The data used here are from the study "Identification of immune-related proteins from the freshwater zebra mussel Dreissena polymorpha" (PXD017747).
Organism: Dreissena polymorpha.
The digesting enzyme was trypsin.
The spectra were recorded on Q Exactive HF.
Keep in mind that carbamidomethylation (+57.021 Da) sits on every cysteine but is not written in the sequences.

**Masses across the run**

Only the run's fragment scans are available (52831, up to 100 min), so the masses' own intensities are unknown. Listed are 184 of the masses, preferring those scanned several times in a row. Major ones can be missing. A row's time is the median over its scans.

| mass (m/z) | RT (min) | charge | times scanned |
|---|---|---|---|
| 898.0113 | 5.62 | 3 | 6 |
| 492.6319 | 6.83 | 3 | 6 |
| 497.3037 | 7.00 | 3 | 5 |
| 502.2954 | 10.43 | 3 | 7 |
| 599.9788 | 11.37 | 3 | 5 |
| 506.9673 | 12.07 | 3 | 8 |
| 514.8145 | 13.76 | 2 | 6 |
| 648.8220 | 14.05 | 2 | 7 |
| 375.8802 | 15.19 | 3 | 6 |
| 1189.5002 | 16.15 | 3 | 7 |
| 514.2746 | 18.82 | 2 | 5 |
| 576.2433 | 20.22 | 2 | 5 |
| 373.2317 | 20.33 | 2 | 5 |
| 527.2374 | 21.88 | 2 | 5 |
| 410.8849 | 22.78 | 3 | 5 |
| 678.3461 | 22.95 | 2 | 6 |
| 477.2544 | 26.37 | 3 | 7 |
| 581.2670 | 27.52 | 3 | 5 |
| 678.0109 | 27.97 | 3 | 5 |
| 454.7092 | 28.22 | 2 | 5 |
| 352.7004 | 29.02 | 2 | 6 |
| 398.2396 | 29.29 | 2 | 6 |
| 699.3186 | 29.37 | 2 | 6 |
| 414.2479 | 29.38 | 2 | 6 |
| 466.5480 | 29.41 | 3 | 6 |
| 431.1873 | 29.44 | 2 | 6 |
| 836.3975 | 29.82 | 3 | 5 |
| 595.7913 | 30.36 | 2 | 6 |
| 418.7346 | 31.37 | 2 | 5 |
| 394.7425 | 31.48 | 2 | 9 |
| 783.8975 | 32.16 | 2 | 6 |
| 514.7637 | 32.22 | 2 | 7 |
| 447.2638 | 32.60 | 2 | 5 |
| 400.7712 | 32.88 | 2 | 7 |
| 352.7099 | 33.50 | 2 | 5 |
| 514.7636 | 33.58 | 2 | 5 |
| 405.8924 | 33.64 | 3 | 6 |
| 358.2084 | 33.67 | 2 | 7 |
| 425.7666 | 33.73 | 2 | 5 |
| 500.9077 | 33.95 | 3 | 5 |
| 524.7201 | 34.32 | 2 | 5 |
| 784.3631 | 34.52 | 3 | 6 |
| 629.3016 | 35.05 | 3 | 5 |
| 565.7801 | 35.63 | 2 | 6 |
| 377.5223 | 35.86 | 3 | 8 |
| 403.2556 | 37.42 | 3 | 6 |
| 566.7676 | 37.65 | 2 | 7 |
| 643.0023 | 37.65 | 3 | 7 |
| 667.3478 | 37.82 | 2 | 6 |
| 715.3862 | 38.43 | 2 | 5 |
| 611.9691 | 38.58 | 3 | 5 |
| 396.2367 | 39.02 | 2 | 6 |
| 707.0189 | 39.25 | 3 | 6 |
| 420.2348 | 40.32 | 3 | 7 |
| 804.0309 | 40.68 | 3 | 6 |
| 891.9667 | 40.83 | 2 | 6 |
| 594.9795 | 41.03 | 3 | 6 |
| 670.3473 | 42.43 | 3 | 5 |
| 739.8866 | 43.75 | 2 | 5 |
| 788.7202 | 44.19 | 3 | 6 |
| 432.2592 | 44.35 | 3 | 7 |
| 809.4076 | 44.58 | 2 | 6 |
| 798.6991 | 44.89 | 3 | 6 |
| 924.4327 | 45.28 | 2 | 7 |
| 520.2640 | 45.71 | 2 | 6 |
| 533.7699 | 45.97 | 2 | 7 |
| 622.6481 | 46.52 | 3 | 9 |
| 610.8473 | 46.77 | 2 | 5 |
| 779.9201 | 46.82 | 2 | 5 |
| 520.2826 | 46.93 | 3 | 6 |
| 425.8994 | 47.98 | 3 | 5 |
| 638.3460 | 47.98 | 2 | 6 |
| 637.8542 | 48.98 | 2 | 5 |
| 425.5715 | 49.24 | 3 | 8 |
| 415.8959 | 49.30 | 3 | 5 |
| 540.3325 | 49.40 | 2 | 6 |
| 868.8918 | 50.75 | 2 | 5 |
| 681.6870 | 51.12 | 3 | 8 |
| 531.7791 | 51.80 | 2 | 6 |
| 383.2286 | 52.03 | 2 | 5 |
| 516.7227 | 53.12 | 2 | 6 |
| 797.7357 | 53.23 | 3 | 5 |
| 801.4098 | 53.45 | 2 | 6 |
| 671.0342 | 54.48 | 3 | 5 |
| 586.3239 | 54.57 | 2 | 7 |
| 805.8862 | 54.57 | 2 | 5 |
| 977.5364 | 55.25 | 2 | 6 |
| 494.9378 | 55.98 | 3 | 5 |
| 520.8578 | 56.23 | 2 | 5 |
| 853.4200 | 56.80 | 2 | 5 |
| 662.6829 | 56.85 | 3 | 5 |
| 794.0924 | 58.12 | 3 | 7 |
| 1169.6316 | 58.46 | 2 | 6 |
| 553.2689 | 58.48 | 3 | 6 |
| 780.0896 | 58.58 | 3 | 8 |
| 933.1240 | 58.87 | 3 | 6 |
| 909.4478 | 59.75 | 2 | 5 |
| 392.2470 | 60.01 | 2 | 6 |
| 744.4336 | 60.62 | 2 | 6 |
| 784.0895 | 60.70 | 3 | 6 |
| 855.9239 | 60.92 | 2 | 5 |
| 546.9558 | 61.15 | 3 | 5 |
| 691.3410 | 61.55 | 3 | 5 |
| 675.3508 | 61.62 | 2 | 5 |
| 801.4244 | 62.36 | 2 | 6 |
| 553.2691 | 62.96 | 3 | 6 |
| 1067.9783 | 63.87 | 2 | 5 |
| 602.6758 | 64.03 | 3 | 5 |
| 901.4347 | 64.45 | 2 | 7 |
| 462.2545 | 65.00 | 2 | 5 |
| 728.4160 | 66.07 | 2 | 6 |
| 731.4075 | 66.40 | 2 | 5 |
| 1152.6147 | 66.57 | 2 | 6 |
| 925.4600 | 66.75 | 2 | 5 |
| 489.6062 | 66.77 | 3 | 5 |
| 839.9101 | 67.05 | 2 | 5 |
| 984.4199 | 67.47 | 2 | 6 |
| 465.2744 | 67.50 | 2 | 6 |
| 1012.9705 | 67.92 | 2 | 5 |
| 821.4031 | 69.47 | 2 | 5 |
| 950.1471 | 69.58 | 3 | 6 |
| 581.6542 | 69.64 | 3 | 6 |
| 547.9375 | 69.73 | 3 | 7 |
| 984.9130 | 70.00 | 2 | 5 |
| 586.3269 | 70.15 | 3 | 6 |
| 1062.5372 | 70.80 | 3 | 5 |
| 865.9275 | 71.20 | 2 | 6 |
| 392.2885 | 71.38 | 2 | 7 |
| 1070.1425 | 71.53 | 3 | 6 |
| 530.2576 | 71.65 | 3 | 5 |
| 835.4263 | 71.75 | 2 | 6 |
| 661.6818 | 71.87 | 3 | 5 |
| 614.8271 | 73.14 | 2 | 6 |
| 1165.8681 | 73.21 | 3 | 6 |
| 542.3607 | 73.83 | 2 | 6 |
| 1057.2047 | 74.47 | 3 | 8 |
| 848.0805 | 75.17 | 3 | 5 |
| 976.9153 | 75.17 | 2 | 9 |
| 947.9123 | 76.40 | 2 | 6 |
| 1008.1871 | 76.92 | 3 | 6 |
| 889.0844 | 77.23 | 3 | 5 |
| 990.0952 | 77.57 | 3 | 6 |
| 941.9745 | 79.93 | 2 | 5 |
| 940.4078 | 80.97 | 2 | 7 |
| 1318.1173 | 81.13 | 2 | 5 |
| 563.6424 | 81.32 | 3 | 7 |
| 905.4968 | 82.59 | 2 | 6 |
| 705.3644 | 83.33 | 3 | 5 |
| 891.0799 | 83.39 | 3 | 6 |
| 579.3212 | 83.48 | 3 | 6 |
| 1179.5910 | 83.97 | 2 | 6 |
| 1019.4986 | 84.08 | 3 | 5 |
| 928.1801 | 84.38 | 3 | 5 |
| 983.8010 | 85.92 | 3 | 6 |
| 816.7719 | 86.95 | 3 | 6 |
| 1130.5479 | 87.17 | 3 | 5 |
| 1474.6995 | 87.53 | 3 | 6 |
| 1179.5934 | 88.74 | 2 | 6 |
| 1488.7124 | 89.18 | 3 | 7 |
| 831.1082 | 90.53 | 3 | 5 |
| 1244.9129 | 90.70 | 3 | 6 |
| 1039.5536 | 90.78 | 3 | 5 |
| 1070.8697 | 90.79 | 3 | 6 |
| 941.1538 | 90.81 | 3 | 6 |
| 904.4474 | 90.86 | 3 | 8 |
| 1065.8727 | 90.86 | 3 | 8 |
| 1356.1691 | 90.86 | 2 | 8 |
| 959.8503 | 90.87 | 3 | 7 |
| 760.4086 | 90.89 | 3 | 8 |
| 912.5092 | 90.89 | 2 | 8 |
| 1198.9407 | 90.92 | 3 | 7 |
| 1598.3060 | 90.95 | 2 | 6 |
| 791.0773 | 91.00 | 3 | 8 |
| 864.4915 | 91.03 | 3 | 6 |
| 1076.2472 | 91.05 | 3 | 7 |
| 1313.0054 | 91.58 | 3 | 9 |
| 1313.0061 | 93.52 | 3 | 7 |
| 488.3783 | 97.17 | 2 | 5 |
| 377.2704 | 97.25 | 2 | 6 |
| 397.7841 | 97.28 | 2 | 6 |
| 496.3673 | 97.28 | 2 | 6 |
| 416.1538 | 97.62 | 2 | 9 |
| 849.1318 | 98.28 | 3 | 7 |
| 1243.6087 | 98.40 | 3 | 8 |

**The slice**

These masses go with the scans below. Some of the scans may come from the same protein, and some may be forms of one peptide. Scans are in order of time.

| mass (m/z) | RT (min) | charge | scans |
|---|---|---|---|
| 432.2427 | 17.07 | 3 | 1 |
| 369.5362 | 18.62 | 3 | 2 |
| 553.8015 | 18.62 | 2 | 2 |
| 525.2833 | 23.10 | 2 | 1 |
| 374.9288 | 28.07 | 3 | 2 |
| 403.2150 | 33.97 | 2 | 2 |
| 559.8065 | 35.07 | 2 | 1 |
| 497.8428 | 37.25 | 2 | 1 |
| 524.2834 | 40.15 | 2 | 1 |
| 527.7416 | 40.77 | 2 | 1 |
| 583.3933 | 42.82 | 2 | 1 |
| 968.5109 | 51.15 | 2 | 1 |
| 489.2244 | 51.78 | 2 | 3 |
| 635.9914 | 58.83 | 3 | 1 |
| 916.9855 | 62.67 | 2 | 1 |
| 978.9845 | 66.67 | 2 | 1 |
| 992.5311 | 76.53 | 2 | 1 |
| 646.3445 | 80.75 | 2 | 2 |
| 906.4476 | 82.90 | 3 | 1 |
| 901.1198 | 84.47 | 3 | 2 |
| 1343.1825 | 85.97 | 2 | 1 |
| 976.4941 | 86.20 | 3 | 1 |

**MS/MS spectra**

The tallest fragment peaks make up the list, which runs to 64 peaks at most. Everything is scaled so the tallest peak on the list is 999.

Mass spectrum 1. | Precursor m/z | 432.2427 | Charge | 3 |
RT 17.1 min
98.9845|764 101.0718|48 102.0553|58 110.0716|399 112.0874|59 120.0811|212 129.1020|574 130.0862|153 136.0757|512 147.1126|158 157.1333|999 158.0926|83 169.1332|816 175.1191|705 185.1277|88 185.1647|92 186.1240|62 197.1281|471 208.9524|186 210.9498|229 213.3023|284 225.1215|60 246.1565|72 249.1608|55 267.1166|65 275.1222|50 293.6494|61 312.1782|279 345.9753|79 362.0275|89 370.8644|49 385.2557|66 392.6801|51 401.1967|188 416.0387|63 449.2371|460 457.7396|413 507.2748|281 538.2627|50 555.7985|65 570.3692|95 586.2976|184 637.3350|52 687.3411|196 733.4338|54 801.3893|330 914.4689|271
Fragment ions: 175.12 y1, 312.18 y2, 449.24 y3, 225.12 y3^2+, 586.30 y4, 293.65 y4^2+, 687.34 y5, 801.39 y6, 401.20 y6^2+, 914.47 y7, 457.74 y7^2+, 507.27 y8^2+, 555.80 y9^2+, 185.13 b2, 158.09 y1-NH3, 392.68 y6-NH3^2+, 157.13 a2, 169.13 internal PV-CO, 197.13 internal PV, 110.07 imm(H), 112.09 imm(R-NH3)
Plausible peptides:
#1 AIPVINTHHHR - firm
Source protein: PH domain-containing protein (DPMN_066641, A0A9D3YVV5)

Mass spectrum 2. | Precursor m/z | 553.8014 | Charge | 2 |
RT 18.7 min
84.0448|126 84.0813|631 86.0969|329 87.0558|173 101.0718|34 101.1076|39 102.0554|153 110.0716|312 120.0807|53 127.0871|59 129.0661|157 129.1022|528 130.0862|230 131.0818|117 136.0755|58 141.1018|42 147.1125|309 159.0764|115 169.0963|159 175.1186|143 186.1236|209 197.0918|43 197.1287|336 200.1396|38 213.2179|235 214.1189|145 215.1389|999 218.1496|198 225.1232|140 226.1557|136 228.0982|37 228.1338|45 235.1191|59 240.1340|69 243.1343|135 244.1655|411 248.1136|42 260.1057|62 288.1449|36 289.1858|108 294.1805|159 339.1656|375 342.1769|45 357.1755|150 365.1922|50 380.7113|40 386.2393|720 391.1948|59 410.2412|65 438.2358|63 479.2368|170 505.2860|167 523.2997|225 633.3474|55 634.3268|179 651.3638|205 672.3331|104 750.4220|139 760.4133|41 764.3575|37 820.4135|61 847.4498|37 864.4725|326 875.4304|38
Fragment ions: 147.11 y1, 218.15 y2, 289.19 y3, 386.24 y4, 523.30 y5, 651.36 y6, 750.42 y7, 864.47 y8, 243.13 b2, 357.18 b3, 129.10 y1-H2O, 130.09 y1-NH3, 200.14 y2-H2O, 634.33 y6-NH3, 847.45 y8-NH3, 225.12 b2-H2O, 339.17 b3-H2O, 438.24 b4-H2O, 102.06 a1, 215.14 a2, 141.10 internal PA-CO, 169.10 internal PA, 186.12 internal NV-CO, 214.12 internal NV, 228.13 internal IN, 235.12 internal HP, 240.13 internal PAA, 342.18 internal NVQ, 365.19 internal VQH, 479.24 internal NVQH, 84.04 imm(E-H2O), 84.08 imm(K-NH3), 86.10 imm(L/I), 87.06 imm(N), 101.07 imm(Q), 101.11 imm(K), 110.07 imm(H)
Plausible peptides:
#1 EINVQHPAAK - firm
Source protein: T-complex protein 1 subunit gamma (DPMN_107594, A0A9D4K767)

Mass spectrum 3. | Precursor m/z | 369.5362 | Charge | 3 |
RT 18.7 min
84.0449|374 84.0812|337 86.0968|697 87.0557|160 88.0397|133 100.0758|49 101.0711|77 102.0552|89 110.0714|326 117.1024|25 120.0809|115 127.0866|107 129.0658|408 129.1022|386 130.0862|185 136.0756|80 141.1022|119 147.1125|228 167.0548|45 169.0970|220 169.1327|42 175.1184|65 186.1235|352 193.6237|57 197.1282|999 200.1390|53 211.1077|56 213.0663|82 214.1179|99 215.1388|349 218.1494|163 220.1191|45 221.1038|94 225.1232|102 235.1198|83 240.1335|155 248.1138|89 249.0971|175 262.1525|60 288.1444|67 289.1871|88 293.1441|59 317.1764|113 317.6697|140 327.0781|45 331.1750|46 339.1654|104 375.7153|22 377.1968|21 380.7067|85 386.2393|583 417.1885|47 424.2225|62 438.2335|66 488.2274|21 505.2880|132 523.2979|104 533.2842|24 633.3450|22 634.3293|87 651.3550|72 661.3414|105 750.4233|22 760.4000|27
The same neutral mass as scan 2, at another charge and at about the same time. Shared peaks include that scan's y1, y2, y3, y4, y5, y6 and y7.
Fragment ions: 147.11 y1, 218.15 y2, 289.19 y3, 386.24 y4, 193.62 y4^2+, 523.30 y5, 262.15 y5^2+, 651.36 y6, 750.42 y7, 375.72 y7^2+, 129.10 y1-H2O, 130.09 y1-NH3, 200.14 y2-H2O, 634.33 y6-NH3, 317.67 y6-NH3^2+, 424.22 y8-NH3^2+, 225.12 b2-H2O, 339.17 b3-H2O, 438.23 b4-H2O, 102.06 a1, 215.14 a2, 240.13 internal PAA, 84.04 imm(E-H2O), 84.08 imm(K-NH3), 86.10 imm(L/I), 87.06 imm(N), 101.07 imm(Q), 110.07 imm(H)
Plausible peptides:
#1 EINVQHPAAK - firm
Source protein: T-complex protein 1 subunit gamma (DPMN_107594, A0A9D4K767)

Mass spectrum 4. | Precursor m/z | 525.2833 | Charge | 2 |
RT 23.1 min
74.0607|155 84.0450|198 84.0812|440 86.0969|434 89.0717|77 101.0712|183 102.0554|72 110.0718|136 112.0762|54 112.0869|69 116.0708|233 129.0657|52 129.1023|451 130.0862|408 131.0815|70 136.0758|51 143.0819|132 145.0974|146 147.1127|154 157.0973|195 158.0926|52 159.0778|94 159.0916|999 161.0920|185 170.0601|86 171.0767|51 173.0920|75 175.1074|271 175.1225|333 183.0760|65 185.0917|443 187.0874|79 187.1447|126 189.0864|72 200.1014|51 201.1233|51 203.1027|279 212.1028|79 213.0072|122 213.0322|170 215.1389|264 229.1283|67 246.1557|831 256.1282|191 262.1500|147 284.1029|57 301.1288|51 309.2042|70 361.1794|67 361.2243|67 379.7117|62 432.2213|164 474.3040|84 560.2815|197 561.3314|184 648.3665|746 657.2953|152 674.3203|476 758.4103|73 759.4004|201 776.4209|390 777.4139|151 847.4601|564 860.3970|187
Fragment ions: 262.15 y2, 361.22 y3, 474.30 y4, 561.33 y5, 648.37 y6, 776.42 y7, 847.46 y8, 203.10 b2, 158.09 y1-NH3, 758.41 y7-H2O, 759.40 y7-NH3, 379.71 y7-H2O^2+, 185.09 b2-H2O, 256.13 b3-H2O, 74.06 a1, 175.11 a2, 84.05 imm(Q-NH3), 86.10 imm(L/I), 101.07 imm(Q), 112.09 imm(R-NH3)
Plausible peptides:
#1 TTAQSSLVSR - firm
Source protein: G-protein coupled receptors family 1 profile domain-containing protein (DPMN_120231, A0A9D4JNC9)

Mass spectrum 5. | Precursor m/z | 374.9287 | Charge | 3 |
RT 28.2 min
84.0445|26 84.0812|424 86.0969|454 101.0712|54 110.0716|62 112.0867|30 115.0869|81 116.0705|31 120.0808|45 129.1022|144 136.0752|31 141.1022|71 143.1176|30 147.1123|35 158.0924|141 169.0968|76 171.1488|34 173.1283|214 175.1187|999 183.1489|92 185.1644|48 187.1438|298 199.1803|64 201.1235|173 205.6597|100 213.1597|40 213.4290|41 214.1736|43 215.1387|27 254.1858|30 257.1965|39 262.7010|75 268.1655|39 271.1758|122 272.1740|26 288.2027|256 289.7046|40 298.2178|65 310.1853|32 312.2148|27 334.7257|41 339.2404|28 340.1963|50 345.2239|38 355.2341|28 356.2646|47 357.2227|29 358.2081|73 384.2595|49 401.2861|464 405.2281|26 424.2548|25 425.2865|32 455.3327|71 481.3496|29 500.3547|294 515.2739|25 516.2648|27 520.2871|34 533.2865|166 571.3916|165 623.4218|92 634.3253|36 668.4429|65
Fragment ions: 175.12 y1, 288.20 y2, 401.29 y3, 500.35 y4, 571.39 y5, 668.44 y6, 334.73 y6^2+, 384.26 y7^2+, 257.20 b2, 129.10 b2^2+, 356.26 b3, 455.33 b4, 623.42 b6, 312.21 b6^2+, 158.09 y1-NH3, 271.18 y2-NH3, 339.24 b3-NH3, 141.10 internal PA-CO, 169.10 internal PA, 185.16 internal VI-CO, 213.16 internal VI, 268.17 internal VPA, 84.08 imm(K-NH3), 86.10 imm(L/I), 112.09 imm(R-NH3)
Plausible peptides:
#1 KKVVPAVIIR - firm
Source protein: Large ribosomal subunit protein uL14 (DPMN_058210, A0A9D4C1P8)

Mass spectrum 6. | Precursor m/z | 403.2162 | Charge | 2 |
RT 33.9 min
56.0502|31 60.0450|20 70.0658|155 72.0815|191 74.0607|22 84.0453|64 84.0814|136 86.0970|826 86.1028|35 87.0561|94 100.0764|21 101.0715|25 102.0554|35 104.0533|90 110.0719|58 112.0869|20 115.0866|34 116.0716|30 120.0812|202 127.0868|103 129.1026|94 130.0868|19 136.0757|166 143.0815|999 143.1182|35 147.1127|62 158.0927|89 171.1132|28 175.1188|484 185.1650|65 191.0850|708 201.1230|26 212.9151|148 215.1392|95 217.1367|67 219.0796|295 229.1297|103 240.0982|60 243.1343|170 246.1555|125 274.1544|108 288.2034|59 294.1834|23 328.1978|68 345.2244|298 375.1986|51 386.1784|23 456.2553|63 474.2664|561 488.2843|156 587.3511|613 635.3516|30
Fragment ions: 175.12 y1, 246.16 y2, 345.22 y3, 474.27 y4, 587.35 y5, 219.08 b2, 158.09 y1-NH3, 229.13 y2-NH3, 328.20 y3-NH3, 456.26 y4-H2O, 60.05 a1, 191.09 a2, 143.12 internal VA-CO, 171.11 internal VA, 215.14 internal IE-CO, 243.13 internal IE, 72.08 imm(V), 84.05 imm(E-H2O), 86.10 imm(L/I), 102.06 imm(E), 104.05 imm(M), 112.09 imm(R-NH3)
Plausible peptides:
#1 SMIEVAR - good
Source protein: T-complex protein 1 subunit gamma (DPMN_107594, A0A9D4K767)

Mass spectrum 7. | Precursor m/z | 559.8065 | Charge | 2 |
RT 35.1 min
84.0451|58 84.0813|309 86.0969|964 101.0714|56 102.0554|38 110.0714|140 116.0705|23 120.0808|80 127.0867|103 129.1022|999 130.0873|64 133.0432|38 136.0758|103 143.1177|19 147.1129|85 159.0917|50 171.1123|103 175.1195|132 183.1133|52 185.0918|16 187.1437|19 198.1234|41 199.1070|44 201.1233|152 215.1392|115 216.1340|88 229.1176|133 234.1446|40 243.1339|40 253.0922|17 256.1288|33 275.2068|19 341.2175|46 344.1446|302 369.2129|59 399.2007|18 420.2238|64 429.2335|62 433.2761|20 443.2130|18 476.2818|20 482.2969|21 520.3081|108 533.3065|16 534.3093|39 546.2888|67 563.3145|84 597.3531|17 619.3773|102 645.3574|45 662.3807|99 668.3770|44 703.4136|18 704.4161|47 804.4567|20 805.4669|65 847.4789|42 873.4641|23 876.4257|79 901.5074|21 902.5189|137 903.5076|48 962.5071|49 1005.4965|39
Fragment ions: 147.11 y1, 476.28 y4, 563.31 y5, 662.38 y6, 229.12 b2, 344.14 b3, 129.10 y1-H2O, 130.09 y1-NH3, 546.29 y5-NH3, 645.36 y6-NH3, 873.46 y8-NH3, 201.12 a2, 443.21 internal DDIV, 84.08 imm(K-NH3), 86.10 imm(L/I)
Plausible peptides:
#1 IDDIVSGTK(carb)K - tentative
Source protein: T-complex protein 1 subunit gamma (DPMN_107594, A0A9D4K767), if the peptide is right

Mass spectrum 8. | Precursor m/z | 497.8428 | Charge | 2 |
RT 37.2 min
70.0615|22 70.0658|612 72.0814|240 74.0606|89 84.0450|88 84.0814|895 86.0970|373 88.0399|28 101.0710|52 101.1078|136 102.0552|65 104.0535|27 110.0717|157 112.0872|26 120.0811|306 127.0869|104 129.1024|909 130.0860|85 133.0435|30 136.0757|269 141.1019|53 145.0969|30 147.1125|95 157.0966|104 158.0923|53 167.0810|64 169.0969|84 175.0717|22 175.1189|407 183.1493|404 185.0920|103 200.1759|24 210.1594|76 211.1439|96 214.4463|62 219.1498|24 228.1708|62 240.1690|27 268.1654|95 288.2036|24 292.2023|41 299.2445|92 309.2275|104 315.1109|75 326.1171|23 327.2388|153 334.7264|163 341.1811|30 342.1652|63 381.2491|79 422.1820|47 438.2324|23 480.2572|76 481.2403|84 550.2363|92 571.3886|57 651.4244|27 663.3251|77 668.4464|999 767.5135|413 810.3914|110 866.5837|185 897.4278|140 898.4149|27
Relative to scan 5, this peptide measures about 128.09 Da lighter. The peaks in common include that scan's y1, y2, y5, y6 and y6^2+. Moved by the same mass: that scan's b3 to 228.17 (b2 here), b4 to 327.24 (b3 here).
Fragment ions: 175.12 y1, 288.20 y2, 571.39 y5, 668.45 y6, 334.73 y6^2+, 767.51 y7, 866.58 y8, 228.17 b2, 327.24 b3, 158.09 y1-NH3, 651.42 y6-NH3, 210.16 b2-H2O, 211.14 b2-NH3, 309.23 b3-H2O, 101.11 a1, 200.18 a2, 299.24 a3, 141.10 internal PA-CO, 169.10 internal PA, 268.17 internal VPA, 381.25 internal PAVI, 70.07 imm(P), 72.08 imm(V), 84.08 imm(K-NH3), 86.10 imm(L/I), 112.09 imm(R-NH3)
Plausible peptides:
#1 KVVPAVIIR - firm
Source protein: Large ribosomal subunit protein uL14 (DPMN_058210, A0A9D4C1P8)

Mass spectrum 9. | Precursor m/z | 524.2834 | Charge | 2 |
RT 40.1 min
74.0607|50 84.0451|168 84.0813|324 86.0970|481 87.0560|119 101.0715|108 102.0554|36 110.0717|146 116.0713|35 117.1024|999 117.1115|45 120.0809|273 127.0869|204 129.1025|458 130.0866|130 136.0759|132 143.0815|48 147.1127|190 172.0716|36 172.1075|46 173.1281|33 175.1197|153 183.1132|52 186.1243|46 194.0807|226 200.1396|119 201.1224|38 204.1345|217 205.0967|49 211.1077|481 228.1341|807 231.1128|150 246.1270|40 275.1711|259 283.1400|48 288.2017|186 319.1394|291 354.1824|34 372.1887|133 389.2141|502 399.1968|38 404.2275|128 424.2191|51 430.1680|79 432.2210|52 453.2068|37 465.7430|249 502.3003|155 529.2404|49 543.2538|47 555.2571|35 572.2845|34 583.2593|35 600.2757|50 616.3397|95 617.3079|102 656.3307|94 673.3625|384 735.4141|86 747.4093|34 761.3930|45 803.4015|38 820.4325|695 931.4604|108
Fragment ions: 147.11 y1, 204.13 y2, 275.17 y3, 389.21 y4, 502.30 y5, 616.34 y6, 673.36 y7, 820.43 y8, 228.13 b2, 432.22 b4, 129.10 y1-H2O, 130.09 y1-NH3, 186.12 y2-H2O, 372.19 y4-NH3, 656.33 y7-NH3, 803.40 y8-NH3, 931.46 y9-NH3, 211.11 b2-NH3, 529.24 b5-NH3, 200.14 a2, 404.23 a4, 172.07 internal GN, 205.10 internal FG, 319.14 internal FGN, 399.20 internal GNIN, 84.05 imm(Q-NH3), 84.08 imm(K-NH3), 86.10 imm(L/I), 87.06 imm(N), 101.07 imm(Q), 120.08 imm(F)
Plausible peptides:
#1 VQFGNINAGK - firm
Source protein: T-complex protein 1 subunit gamma (DPMN_107594, A0A9D4K767)

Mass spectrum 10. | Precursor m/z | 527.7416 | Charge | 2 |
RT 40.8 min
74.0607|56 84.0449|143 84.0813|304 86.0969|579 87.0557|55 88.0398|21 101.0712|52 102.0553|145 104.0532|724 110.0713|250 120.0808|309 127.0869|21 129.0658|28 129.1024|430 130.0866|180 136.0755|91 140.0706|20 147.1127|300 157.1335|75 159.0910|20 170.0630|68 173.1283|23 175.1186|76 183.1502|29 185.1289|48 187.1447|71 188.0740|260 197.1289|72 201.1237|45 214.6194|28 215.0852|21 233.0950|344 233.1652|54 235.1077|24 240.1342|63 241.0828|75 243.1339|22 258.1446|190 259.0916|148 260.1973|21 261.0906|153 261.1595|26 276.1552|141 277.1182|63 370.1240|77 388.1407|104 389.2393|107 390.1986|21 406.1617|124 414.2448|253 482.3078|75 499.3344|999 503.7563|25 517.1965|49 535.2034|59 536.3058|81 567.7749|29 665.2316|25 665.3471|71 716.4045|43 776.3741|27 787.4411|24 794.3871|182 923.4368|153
Fragment ions: 147.11 y1, 276.16 y2, 389.24 y3, 536.31 y4, 665.35 y5, 794.39 y6, 923.44 y7, 261.09 b2, 129.10 y1-H2O, 130.09 y1-NH3, 258.14 y2-H2O, 776.37 y6-H2O, 233.10 a2, 233.17 internal FI-CO, 241.08 internal EE-H2O, 243.13 internal IE, 259.09 internal EE, 261.16 internal FI, 277.12 internal EF, 406.16 internal EEF, 535.20 internal EEEF, 84.04 imm(E-H2O), 84.08 imm(K-NH3), 86.10 imm(L/I), 102.06 imm(E), 104.05 imm(M), 120.08 imm(F)
Plausible peptides:
#1 MEEEFIEK - firm
Source protein: T-complex protein 1 subunit gamma (DPMN_107594, A0A9D4K767)

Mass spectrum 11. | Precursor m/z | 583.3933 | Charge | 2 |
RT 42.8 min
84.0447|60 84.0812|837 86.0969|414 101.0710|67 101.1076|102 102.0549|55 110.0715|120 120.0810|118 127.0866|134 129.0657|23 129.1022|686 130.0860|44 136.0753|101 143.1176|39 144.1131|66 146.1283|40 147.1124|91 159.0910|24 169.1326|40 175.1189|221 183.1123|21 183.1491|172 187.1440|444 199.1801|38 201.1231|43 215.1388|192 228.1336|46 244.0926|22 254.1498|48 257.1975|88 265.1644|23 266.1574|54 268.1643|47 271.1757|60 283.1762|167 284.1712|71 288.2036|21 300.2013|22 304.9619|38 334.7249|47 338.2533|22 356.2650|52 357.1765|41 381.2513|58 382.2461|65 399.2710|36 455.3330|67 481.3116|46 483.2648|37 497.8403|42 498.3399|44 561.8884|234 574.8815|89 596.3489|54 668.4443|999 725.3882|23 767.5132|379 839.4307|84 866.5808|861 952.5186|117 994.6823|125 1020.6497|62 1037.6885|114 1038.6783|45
Compared with scan 5, the neutral mass is about 43.01 Da heavier. Shared peaks include scan 5's y1, y2, y6 and y6^2+. Shifted by that mass: that scan's b2 to 300.20, b3 to 399.27, b4 to 498.34.
Fragment ions: 175.12 y1, 288.20 y2, 668.44 y6, 334.72 y6^2+, 767.51 y7, 866.58 y8, 1037.69 y9, 300.20 b2, 399.27 b3, 498.34 b4, 271.18 y2-NH3, 1020.65 y9-NH3, 283.18 b2-NH3, 382.25 b3-NH3, 481.31 b4-NH3, 101.11 a1, 574.88 prec-NH3^2+, 268.16 internal VPA, 381.25 internal PAVI, 84.08 imm(K-NH3), 86.10 imm(L/I)
Plausible peptides:
#1 KK(carb)VVPAVIIR - fair
#2 K(carb)KVVPAVIIR - speculative
Source protein: Large ribosomal subunit protein uL14 (DPMN_058210, A0A9D4C1P8)

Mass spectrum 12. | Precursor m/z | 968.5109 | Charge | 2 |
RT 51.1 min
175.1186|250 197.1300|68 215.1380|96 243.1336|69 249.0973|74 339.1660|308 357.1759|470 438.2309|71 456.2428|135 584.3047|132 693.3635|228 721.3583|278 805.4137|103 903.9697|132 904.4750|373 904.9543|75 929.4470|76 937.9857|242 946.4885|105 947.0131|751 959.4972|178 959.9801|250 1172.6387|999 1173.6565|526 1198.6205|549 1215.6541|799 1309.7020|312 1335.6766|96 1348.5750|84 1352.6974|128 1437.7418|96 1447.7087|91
Compared with scan 2, this peptide measures about 829.42 Da heavier. Shared peaks include scan 2's b2 and b3. Moved by the same mass: that scan's y4 to 1215.65 (y11 here), y5 to 1352.70 (y12 here).
Fragment ions: 175.12 y1, 805.41 y7, 1215.65 y11, 1352.70 y12, 903.97 y16^2+, 243.13 b2, 357.18 b3, 456.24 b4, 584.30 b5, 721.36 b6, 1198.62 y11-NH3, 1335.68 y12-NH3, 339.17 b3-H2O, 438.23 b4-H2O, 215.14 a2, 693.36 a6, 959.50 prec-H2O^2+, 959.98 prec-NH3^2+
Plausible peptides:
#1 EINVQHPAAK(carb)SMIEVAR - good
Source protein: T-complex protein 1 subunit gamma (DPMN_107594, A0A9D4K767)

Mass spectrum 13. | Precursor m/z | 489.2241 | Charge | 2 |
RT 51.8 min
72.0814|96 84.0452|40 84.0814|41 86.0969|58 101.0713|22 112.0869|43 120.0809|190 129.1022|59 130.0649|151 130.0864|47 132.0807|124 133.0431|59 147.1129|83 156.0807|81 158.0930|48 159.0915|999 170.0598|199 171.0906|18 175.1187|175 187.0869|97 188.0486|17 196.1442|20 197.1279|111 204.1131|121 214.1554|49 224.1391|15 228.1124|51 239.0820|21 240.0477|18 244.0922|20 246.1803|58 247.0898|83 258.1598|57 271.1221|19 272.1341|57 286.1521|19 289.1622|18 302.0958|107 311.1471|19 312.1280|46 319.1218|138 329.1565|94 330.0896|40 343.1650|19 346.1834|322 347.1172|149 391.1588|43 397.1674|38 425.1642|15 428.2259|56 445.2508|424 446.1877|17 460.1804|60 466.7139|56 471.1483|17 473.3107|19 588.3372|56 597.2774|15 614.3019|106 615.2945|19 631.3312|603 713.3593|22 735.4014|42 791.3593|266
Fragment ions: none
Plausible peptides: unassigned

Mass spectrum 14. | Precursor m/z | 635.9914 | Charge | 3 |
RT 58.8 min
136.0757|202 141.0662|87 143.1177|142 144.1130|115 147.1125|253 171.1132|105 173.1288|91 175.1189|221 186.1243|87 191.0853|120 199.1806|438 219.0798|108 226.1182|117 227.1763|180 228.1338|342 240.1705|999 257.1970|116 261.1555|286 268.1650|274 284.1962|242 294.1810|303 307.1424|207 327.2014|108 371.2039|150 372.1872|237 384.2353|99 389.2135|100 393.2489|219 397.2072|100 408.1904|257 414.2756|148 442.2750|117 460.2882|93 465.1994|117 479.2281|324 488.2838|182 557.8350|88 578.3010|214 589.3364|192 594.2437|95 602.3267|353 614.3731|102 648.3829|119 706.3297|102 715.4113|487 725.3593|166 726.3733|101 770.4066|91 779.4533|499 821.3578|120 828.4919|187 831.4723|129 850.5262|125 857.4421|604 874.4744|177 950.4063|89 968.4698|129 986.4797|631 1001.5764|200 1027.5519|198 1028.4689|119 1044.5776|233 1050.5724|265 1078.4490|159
Fragment ions: 147.11 y1, 307.14 y2, 408.19 y3, 479.23 y4, 578.30 y5, 725.36 y6, 228.13 b2, 384.24 b3, 779.45 b8, 1050.57 b11, 648.38 b6-NH3, 226.12 internal PAG
Plausible peptides:
#1 LNRLPAGGVGDMFVATCK - firm
Source protein: Large ribosomal subunit protein uL14 (DPMN_058210, A0A9D4C1P8)
Likely also present: MSMKEVDEQLLNVQNK [z=3] - 219.08 b2, 261.16 y2, 389.21 y3, 488.28 y4, 602.33 y5, 706.33 b6, 715.41 y6, 821.36 b7, 828.49 y7, 1078.45 b9

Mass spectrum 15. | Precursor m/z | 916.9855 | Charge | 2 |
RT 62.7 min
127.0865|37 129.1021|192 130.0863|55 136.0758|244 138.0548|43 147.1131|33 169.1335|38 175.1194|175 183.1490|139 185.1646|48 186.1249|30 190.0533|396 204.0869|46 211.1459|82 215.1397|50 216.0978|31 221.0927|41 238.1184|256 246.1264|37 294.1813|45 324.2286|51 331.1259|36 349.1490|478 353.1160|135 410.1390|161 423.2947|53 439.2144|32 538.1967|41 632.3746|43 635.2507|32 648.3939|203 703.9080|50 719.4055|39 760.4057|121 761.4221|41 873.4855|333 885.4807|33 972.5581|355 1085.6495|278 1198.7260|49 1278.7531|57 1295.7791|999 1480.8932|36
Fragment ions: 175.12 y1, 760.41 y6, 873.49 y7, 972.56 y8, 1085.65 y9, 1198.73 y10, 1295.78 y11, 648.39 y11^2+, 190.05 b1, 353.12 b2, 410.14 b3, 538.20 b4, 635.25 b5, 1278.75 y11-NH3, 703.91 y12-NH3^2+, 183.15 internal PI-CO, 211.15 internal PI, 216.10 internal NT, 221.09 internal YG, 324.23 internal PII, 349.15 internal YGQ, 423.29 internal PIIV, 136.08 imm(Y)
Plausible peptides:
#1 (ac)-M(ox)YGQPIIVLNQNTKR - firm
Source protein: T-complex protein 1 subunit gamma (DPMN_107594, A0A9D4K767)

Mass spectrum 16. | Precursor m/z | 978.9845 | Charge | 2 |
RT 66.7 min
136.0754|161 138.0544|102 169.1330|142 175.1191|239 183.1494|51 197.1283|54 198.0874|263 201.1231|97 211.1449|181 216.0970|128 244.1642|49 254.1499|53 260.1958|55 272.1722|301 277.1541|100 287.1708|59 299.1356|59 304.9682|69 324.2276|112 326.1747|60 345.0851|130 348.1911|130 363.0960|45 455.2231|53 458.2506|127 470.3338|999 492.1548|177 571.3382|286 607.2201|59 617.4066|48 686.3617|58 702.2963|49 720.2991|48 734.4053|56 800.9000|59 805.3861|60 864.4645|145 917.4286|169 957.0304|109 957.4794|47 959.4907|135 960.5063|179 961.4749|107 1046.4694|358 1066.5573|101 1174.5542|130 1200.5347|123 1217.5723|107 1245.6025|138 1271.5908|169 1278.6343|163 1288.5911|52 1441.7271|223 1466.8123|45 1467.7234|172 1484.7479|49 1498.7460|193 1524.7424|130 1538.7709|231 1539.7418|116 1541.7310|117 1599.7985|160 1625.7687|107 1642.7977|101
Fragment ions: 175.12 y1, 272.17 y2, 458.25 y3, 571.34 y4, 686.36 y5, 917.43 y7, 1046.47 y8, 1217.57 y9, 1288.59 y10, 1484.75 y12, 1541.73 y13, 1642.80 y14, 216.10 b3, 1271.59 b13, 1200.53 y9-NH3, 1467.72 y12-NH3, 1524.74 y13-NH3, 1625.77 y14-NH3, 198.09 b3-H2O, 455.22 b6-H2O, 254.15 internal GPV
Plausible peptides:
#1 GSAVTGPVAK(carb)ECADLWPR - good
Source protein: Large ribosomal subunit protein uL14 (DPMN_058210, A0A9D4C1P8)

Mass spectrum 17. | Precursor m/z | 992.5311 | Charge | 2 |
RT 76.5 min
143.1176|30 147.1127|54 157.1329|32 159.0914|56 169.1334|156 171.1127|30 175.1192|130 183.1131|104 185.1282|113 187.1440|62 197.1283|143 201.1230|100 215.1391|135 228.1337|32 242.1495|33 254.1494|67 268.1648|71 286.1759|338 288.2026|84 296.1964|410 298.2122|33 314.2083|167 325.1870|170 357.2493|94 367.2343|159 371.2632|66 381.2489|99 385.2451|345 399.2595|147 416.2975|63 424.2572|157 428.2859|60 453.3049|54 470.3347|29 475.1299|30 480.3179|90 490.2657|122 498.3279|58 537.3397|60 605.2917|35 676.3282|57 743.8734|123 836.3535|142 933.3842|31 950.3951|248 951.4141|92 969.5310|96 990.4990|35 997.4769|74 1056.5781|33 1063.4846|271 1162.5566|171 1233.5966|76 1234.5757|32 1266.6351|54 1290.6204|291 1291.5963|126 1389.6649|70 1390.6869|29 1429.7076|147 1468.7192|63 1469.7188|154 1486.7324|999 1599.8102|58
Fragment ions: 147.11 y1, 490.27 y5, 605.29 y6, 676.33 y7, 836.35 y8, 950.40 y9, 1063.48 y10, 1162.56 y11, 1233.60 y12, 1290.62 y13, 1389.66 y14, 1486.73 y15, 743.87 y15^2+, 1599.81 y16, 201.12 b2, 314.21 b3, 385.25 b4, 498.33 b5, 933.38 y9-NH3, 1468.72 y15-H2O, 1469.72 y15-NH3, 183.11 b2-H2O, 296.20 b3-H2O, 367.23 b4-H2O, 480.32 b5-H2O, 357.25 a4, 470.33 a5, 143.12 internal AV-CO, 157.13 internal LA-CO, 169.13 internal PV-CO, 171.11 internal AV, 185.13 internal LA, 187.14 internal TL-CO, 197.13 internal PV, 215.14 internal TL, 228.13 internal IN, 254.15 internal PVG, 268.16 internal TLA-H2O, 286.18 internal TLA, 298.21 internal LAL, 325.19 internal PVGA, 381.25 internal ALPV, 399.26 internal TLAL, 424.26 internal PVGAV, 537.34 internal PVGAVI
Plausible peptides:
#1 VTLALPVGAVINCADNTGAK - firm
Source protein: Large ribosomal subunit protein uL14 (DPMN_058210, A0A9D4C1P8)

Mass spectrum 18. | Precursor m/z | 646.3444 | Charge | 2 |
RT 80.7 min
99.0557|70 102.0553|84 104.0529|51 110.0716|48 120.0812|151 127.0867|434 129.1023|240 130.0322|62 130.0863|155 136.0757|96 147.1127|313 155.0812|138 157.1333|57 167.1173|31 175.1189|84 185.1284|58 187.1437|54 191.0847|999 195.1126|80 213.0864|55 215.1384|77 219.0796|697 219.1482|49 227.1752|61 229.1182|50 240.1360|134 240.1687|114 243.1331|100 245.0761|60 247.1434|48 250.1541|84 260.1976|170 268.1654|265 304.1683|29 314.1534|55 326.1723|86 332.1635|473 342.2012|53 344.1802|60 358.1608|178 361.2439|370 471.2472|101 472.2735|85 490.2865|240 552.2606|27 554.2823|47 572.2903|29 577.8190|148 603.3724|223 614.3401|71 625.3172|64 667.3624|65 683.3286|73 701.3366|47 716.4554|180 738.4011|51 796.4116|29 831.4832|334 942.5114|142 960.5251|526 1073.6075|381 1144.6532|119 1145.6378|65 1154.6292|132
Fragment ions: 147.11 y1, 260.20 y2, 361.24 y3, 490.29 y4, 603.37 y5, 716.46 y6, 831.48 y7, 960.53 y8, 1073.61 y9, 1144.65 y10, 219.08 b2, 332.16 b3, 129.10 y1-H2O, 130.09 y1-NH3, 472.27 y4-H2O, 942.51 y8-H2O, 155.08 b2-CH4SO, 268.17 b3-CH4SO, 314.15 b3-H2O, 625.32 b6-CH4SO, 738.40 b7-CH4SO, 191.08 a2, 304.17 a3, 157.13 internal AL-CO, 185.13 internal AL, 187.14 internal TL-CO, 215.14 internal TL, 227.18 internal LL, 229.12 internal DL, 243.13 internal LE, 245.08 internal ED, 326.17 internal LET-H2O, 342.20 internal DLL, 344.18 internal LET, 358.16 internal LED, 471.25 internal LEDL, 102.06 imm(E), 104.05 imm(M)
Plausible peptides:
#1 M(ox)ALEDLLETLK - firm
Source protein: T-complex protein 1 subunit gamma (DPMN_107594, A0A9D4K767)

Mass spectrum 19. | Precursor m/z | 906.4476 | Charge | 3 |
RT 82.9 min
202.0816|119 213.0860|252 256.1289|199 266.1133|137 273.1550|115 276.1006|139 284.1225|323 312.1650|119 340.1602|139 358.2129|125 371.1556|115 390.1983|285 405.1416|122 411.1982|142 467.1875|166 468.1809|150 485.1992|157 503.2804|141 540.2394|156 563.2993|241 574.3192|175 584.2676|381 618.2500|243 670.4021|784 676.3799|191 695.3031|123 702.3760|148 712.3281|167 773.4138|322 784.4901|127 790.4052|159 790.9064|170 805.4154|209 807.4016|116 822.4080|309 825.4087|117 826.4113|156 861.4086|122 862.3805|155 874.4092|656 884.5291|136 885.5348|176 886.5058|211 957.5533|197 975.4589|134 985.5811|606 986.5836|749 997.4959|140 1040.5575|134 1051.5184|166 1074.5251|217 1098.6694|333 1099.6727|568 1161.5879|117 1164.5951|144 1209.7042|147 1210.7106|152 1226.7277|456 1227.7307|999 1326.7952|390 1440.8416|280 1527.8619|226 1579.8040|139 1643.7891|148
Fragment ions: 390.20 y3, 503.28 y4, 574.32 y5, 702.38 y6, 773.41 y7, 886.51 y8, 1643.79 y17, 822.41 y17^2+, 618.25 b5, 862.38 b7, 975.46 b8, 1074.53 b9, 1579.80 y17-CH4SO, 790.41 y17-CH4SO^2+, 1164.60 b11-CH4SO, 790.91 y17-CH4SO^2+ M+1
Plausible peptides:
#1 NVM(ox)QEPFLVPGGGAAEM(ox)ALAQALNEK - good
Source protein: T-complex protein 1 subunit gamma (DPMN_107594, A0A9D4K767)
Likely also present: DPASNVQITTIPWIVR [z=2] - 213.09 b2, 284.12 b3, 371.16 b4, 485.20 b5, 584.27 b6, 670.40 y5, 712.33 b7, 825.41 b8, 884.53 y7, 985.58 y8, 1098.67 y9, 1226.73 y10

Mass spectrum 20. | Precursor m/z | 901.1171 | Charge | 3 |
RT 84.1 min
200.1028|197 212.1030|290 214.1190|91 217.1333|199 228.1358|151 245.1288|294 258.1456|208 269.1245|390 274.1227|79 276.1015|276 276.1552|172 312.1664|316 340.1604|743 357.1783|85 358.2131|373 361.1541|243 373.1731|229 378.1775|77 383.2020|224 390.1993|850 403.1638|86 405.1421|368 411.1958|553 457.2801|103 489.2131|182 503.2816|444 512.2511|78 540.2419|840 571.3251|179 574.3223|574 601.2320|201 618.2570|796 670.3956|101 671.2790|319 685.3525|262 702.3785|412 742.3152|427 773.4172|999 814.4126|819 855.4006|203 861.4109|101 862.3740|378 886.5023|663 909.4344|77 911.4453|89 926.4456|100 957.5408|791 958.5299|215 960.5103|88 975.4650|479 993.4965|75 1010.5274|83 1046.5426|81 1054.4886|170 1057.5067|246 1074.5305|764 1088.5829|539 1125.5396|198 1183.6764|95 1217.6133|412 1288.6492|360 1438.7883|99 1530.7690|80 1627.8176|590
Relative to scan 19, the neutral mass is about 15.99 Da lighter. The peaks in common include scan 19's b8, b9, y3, y4, y5, y6, y7 and y8. Shifted by that mass, divided by the ion's charge: scan 19's y17 to 1627.82, y17^2+ to 814.41.
Fragment ions: 276.16 y2, 390.20 y3, 503.28 y4, 574.32 y5, 702.38 y6, 773.42 y7, 886.50 y8, 957.54 y9, 1088.58 y10, 1217.61 y11, 1288.65 y12, 1530.77 y16, 1627.82 y17, 814.41 y17^2+, 214.12 b2, 361.15 b3, 489.21 b4, 618.26 b5, 862.37 b7, 975.47 b8, 1074.53 b9, 258.15 y2-H2O, 373.17 y3-NH3, 685.35 y6-NH3, 601.23 b5-NH3, 1010.53 b9-CH4SO, 1057.51 b9-NH3, 1046.54 a9, 200.10 internal AQ, 212.10 internal PGG, 217.13 internal PF-CO, 228.14 internal LN, 245.13 internal PF, 269.12 internal PGGG, 276.10 internal M(ox)Q, 340.16 internal PGGGA, 357.18 internal LNE, 358.21 internal PFL, 403.16 internal AAEM, 405.14 internal M(ox)QE, 457.28 internal PFLV
Plausible peptides:
#1 NVM(ox)QEPFLVPGGGAAEMALAQALNEK - firm
Source protein: T-complex protein 1 subunit gamma (DPMN_107594, A0A9D4K767)

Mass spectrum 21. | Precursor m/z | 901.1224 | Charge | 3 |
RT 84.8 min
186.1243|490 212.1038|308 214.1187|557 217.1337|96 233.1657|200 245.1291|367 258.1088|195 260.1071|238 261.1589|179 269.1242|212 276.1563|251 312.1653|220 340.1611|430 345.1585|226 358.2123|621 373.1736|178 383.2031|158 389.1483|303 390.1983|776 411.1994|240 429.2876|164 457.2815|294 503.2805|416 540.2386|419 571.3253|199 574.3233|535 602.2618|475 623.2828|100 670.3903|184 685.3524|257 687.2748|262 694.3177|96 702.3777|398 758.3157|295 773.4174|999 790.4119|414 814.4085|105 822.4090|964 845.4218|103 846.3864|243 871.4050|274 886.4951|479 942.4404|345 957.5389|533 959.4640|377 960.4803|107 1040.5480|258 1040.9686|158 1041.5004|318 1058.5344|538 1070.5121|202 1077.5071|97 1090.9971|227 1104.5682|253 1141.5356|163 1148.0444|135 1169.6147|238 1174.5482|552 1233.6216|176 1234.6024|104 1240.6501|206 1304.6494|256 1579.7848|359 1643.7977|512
The same precursor as scan 20. A modification may sit on another residue here, which would move the fragments between the two sites. The peaks in common include that scan's y2, y3, y4, y5, y6, y7, y8 and y9.
Fragment ions: 276.16 y2, 390.20 y3, 503.28 y4, 574.32 y5, 702.38 y6, 773.42 y7, 886.50 y8, 957.54 y9, 1104.57 y10, 1233.62 y11, 1304.65 y12, 1643.80 y17, 822.41 y17^2+, 214.12 b2, 345.16 b3, 602.26 b5, 846.39 b7, 959.46 b8, 1058.53 b9, 373.17 y3-NH3, 685.35 y6-NH3, 1169.61 y11-CH4SO, 1240.65 y12-CH4SO, 790.41 y17-CH4SO^2+, 942.44 b8-NH3, 1041.50 b9-NH3, 186.12 a2, 212.10 internal PGG, 217.13 internal PF-CO, 233.17 internal FL-CO, 245.13 internal PF, 258.11 internal QE, 260.11 internal MQ, 261.16 internal FL, 269.12 internal PGGG, 340.16 internal PGGGA, 358.21 internal PFL, 389.15 internal MQE, 411.20 internal PGGGAA, 457.28 internal PFLV
Plausible peptides:
#1 NVMQEPFLVPGGGAAEM(ox)ALAQALNEK - good
Source protein: T-complex protein 1 subunit gamma (DPMN_107594, A0A9D4K767)

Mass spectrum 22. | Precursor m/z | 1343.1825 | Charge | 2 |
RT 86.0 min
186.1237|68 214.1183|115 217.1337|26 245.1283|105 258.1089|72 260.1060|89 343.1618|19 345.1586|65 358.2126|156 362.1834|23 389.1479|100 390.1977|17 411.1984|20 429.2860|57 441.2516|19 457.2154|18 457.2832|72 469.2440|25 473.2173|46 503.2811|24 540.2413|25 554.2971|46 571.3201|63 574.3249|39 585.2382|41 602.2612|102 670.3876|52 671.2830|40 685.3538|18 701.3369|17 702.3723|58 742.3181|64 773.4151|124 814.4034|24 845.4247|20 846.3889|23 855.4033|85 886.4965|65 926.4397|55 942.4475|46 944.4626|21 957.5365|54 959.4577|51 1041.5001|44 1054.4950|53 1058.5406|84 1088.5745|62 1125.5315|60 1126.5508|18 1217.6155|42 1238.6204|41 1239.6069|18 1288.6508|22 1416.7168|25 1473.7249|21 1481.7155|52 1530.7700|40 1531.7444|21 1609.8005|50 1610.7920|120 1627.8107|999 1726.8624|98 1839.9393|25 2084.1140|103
Against scan 20, this peptide measures about 15.98 Da lighter. The peaks in common include scan 20's y8, y9, y10, y11, y12, y16, y17 and y17^2+. Shifted by that mass: that scan's b7 to 846.39, b9 to 1058.54.
Fragment ions: 390.20 y3, 503.28 y4, 574.32 y5, 702.37 y6, 773.42 y7, 886.50 y8, 957.54 y9, 1088.57 y10, 1217.62 y11, 1288.65 y12, 1416.72 y14, 1473.72 y15, 1530.77 y16, 1627.81 y17, 814.40 y17^2+, 1726.86 y18, 1839.94 y19, 2084.11 y21, 214.12 b2, 345.16 b3, 473.22 b4, 602.26 b5, 846.39 b7, 959.46 b8, 1058.54 b9, 685.35 y6-NH3, 1609.80 y17-H2O, 1610.79 y17-NH3, 585.24 b5-NH3, 942.45 b8-NH3, 1041.50 b9-NH3, 186.12 a2, 217.13 internal PF-CO, 245.13 internal PF, 258.11 internal QE, 260.11 internal MQ, 358.21 internal PFL, 389.15 internal MQE, 411.20 internal PGGGAA, 457.28 internal PFLV
Plausible peptides:
#1 NVMQEPFLVPGGGAAEMALAQALNEK - good
Source protein: T-complex protein 1 subunit gamma (DPMN_107594, A0A9D4K767)

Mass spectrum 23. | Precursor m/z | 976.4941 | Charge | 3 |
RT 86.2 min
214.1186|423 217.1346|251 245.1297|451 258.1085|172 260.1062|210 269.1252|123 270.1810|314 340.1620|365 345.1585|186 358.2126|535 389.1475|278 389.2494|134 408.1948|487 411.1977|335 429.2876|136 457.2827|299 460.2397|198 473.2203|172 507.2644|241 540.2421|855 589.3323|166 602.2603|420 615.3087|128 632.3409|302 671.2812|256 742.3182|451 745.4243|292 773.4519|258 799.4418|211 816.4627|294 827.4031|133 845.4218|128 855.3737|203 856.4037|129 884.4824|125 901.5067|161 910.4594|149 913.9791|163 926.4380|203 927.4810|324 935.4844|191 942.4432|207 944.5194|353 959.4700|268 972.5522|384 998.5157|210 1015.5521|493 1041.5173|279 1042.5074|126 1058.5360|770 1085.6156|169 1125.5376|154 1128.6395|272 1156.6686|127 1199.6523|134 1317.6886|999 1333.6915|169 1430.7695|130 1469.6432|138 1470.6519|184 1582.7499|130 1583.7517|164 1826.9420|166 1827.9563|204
Against scan 22, the neutral mass is about 242.11 Da heavier. The peaks in common include that scan's b2, b3, b4, b5, b8 and b9. Shifted by that mass: that scan's y9 to 1199.65 (y11 here).
Fragment ions: 389.25 y3, 632.34 y5, 745.42 y6, 816.46 y7, 944.52 y8, 1015.55 y9, 1128.64 y10, 1199.65 y11, 935.48 y19^2+, 214.12 b2, 345.16 b3, 473.22 b4, 602.26 b5, 959.47 b8, 1058.54 b9, 615.31 y5-NH3, 799.44 y7-NH3, 927.48 y8-NH3, 998.52 y9-NH3, 942.44 b8-NH3, 1041.52 b9-NH3, 269.13 internal PGGG, 340.16 internal PGGGA, 358.21 internal PFL, 389.15 internal MQE, 411.20 internal PGGGAA, 457.28 internal PFLV
Plausible peptides:
#1 NVMQEPFLVPGGGAAEMALAQALNEK(carb)AK - good
Source protein: T-complex protein 1 subunit gamma (DPMN_107594, A0A9D4K767)

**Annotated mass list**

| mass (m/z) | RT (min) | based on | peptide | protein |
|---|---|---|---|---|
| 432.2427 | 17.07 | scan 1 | AIPVINTHHHR | PH domain-containing protein (A0A9D3YVV5) |
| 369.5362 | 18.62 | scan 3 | EINVQHPAAK | T-complex protein 1 subunit gamma (A0A9D4K767) |
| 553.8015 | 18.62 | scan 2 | EINVQHPAAK | T-complex protein 1 subunit gamma (A0A9D4K767) |
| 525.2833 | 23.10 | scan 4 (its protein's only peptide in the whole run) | TTAQSSLVSR | G-protein coupled receptors family 1 profile domain-containing protein (A0A9D4JNC9) (rests on one peptide) |
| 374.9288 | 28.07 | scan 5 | KKVVPAVIIR | Large ribosomal subunit protein uL14 (A0A9D4C1P8) |
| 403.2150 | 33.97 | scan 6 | SMIEVAR | T-complex protein 1 subunit gamma (A0A9D4K767) |
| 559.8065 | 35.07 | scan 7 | IDDIVSGTK(carb)K (uncertain) | T-complex protein 1 subunit gamma (A0A9D4K767), if the peptide is right |
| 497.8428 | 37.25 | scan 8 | KVVPAVIIR | Large ribosomal subunit protein uL14 (A0A9D4C1P8) |
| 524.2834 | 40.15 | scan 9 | VQFGNINAGK | T-complex protein 1 subunit gamma (A0A9D4K767) |
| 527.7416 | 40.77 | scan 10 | MEEEFIEK | T-complex protein 1 subunit gamma (A0A9D4K767) |
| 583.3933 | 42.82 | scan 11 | KK(carb)VVPAVIIR (site uncertain) | Large ribosomal subunit protein uL14 (A0A9D4C1P8) |
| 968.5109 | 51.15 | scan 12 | EINVQHPAAK(carb)SMIEVAR | T-complex protein 1 subunit gamma (A0A9D4K767) |
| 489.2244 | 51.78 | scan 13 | no label | - |
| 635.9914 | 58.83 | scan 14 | LNRLPAGGVGDMFVATCK | Large ribosomal subunit protein uL14 (A0A9D4C1P8) |
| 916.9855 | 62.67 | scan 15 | (ac)-M(ox)YGQPIIVLNQNTKR | T-complex protein 1 subunit gamma (A0A9D4K767) |
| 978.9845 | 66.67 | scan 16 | GSAVTGPVAK(carb)ECADLWPR | Large ribosomal subunit protein uL14 (A0A9D4C1P8) |
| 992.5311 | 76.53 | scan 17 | VTLALPVGAVINCADNTGAK | Large ribosomal subunit protein uL14 (A0A9D4C1P8) |
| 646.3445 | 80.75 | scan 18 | M(ox)ALEDLLETLK | T-complex protein 1 subunit gamma (A0A9D4K767) |
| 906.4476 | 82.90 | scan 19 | NVM(ox)QEPFLVPGGGAAEM(ox)ALAQALNEK | T-complex protein 1 subunit gamma (A0A9D4K767) |
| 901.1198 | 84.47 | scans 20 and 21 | NVM(ox)QEPFLVPGGGAAEMALAQALNEK | T-complex protein 1 subunit gamma (A0A9D4K767) |
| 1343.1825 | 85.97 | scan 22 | NVMQEPFLVPGGGAAEMALAQALNEK | T-complex protein 1 subunit gamma (A0A9D4K767) |
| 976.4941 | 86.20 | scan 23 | NVMQEPFLVPGGGAAEMALAQALNEK(carb)AK | T-complex protein 1 subunit gamma (A0A9D4K767) |

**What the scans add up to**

- Scans 2, 3, 6, 9, 10, 12, 15, 18, 19, 20, 21, 22 and 23: 9 peptides of T-complex protein 1 subunit gamma (DPMN_107594, A0A9D4K767). These scans cover residues 1-15, 21-30, 68-84, 127-137, 270-277 and 400-427 of its 554 residues. Scan 7 may belong here too.
- Scans 5, 8, 11, 14, 16 and 17: 5 peptides of Large ribosomal subunit protein uL14 (DPMN_058210, A0A9D4C1P8). These scans cover residues 16-35, 49-66, 74-83 and 114-131 of its 140 residues.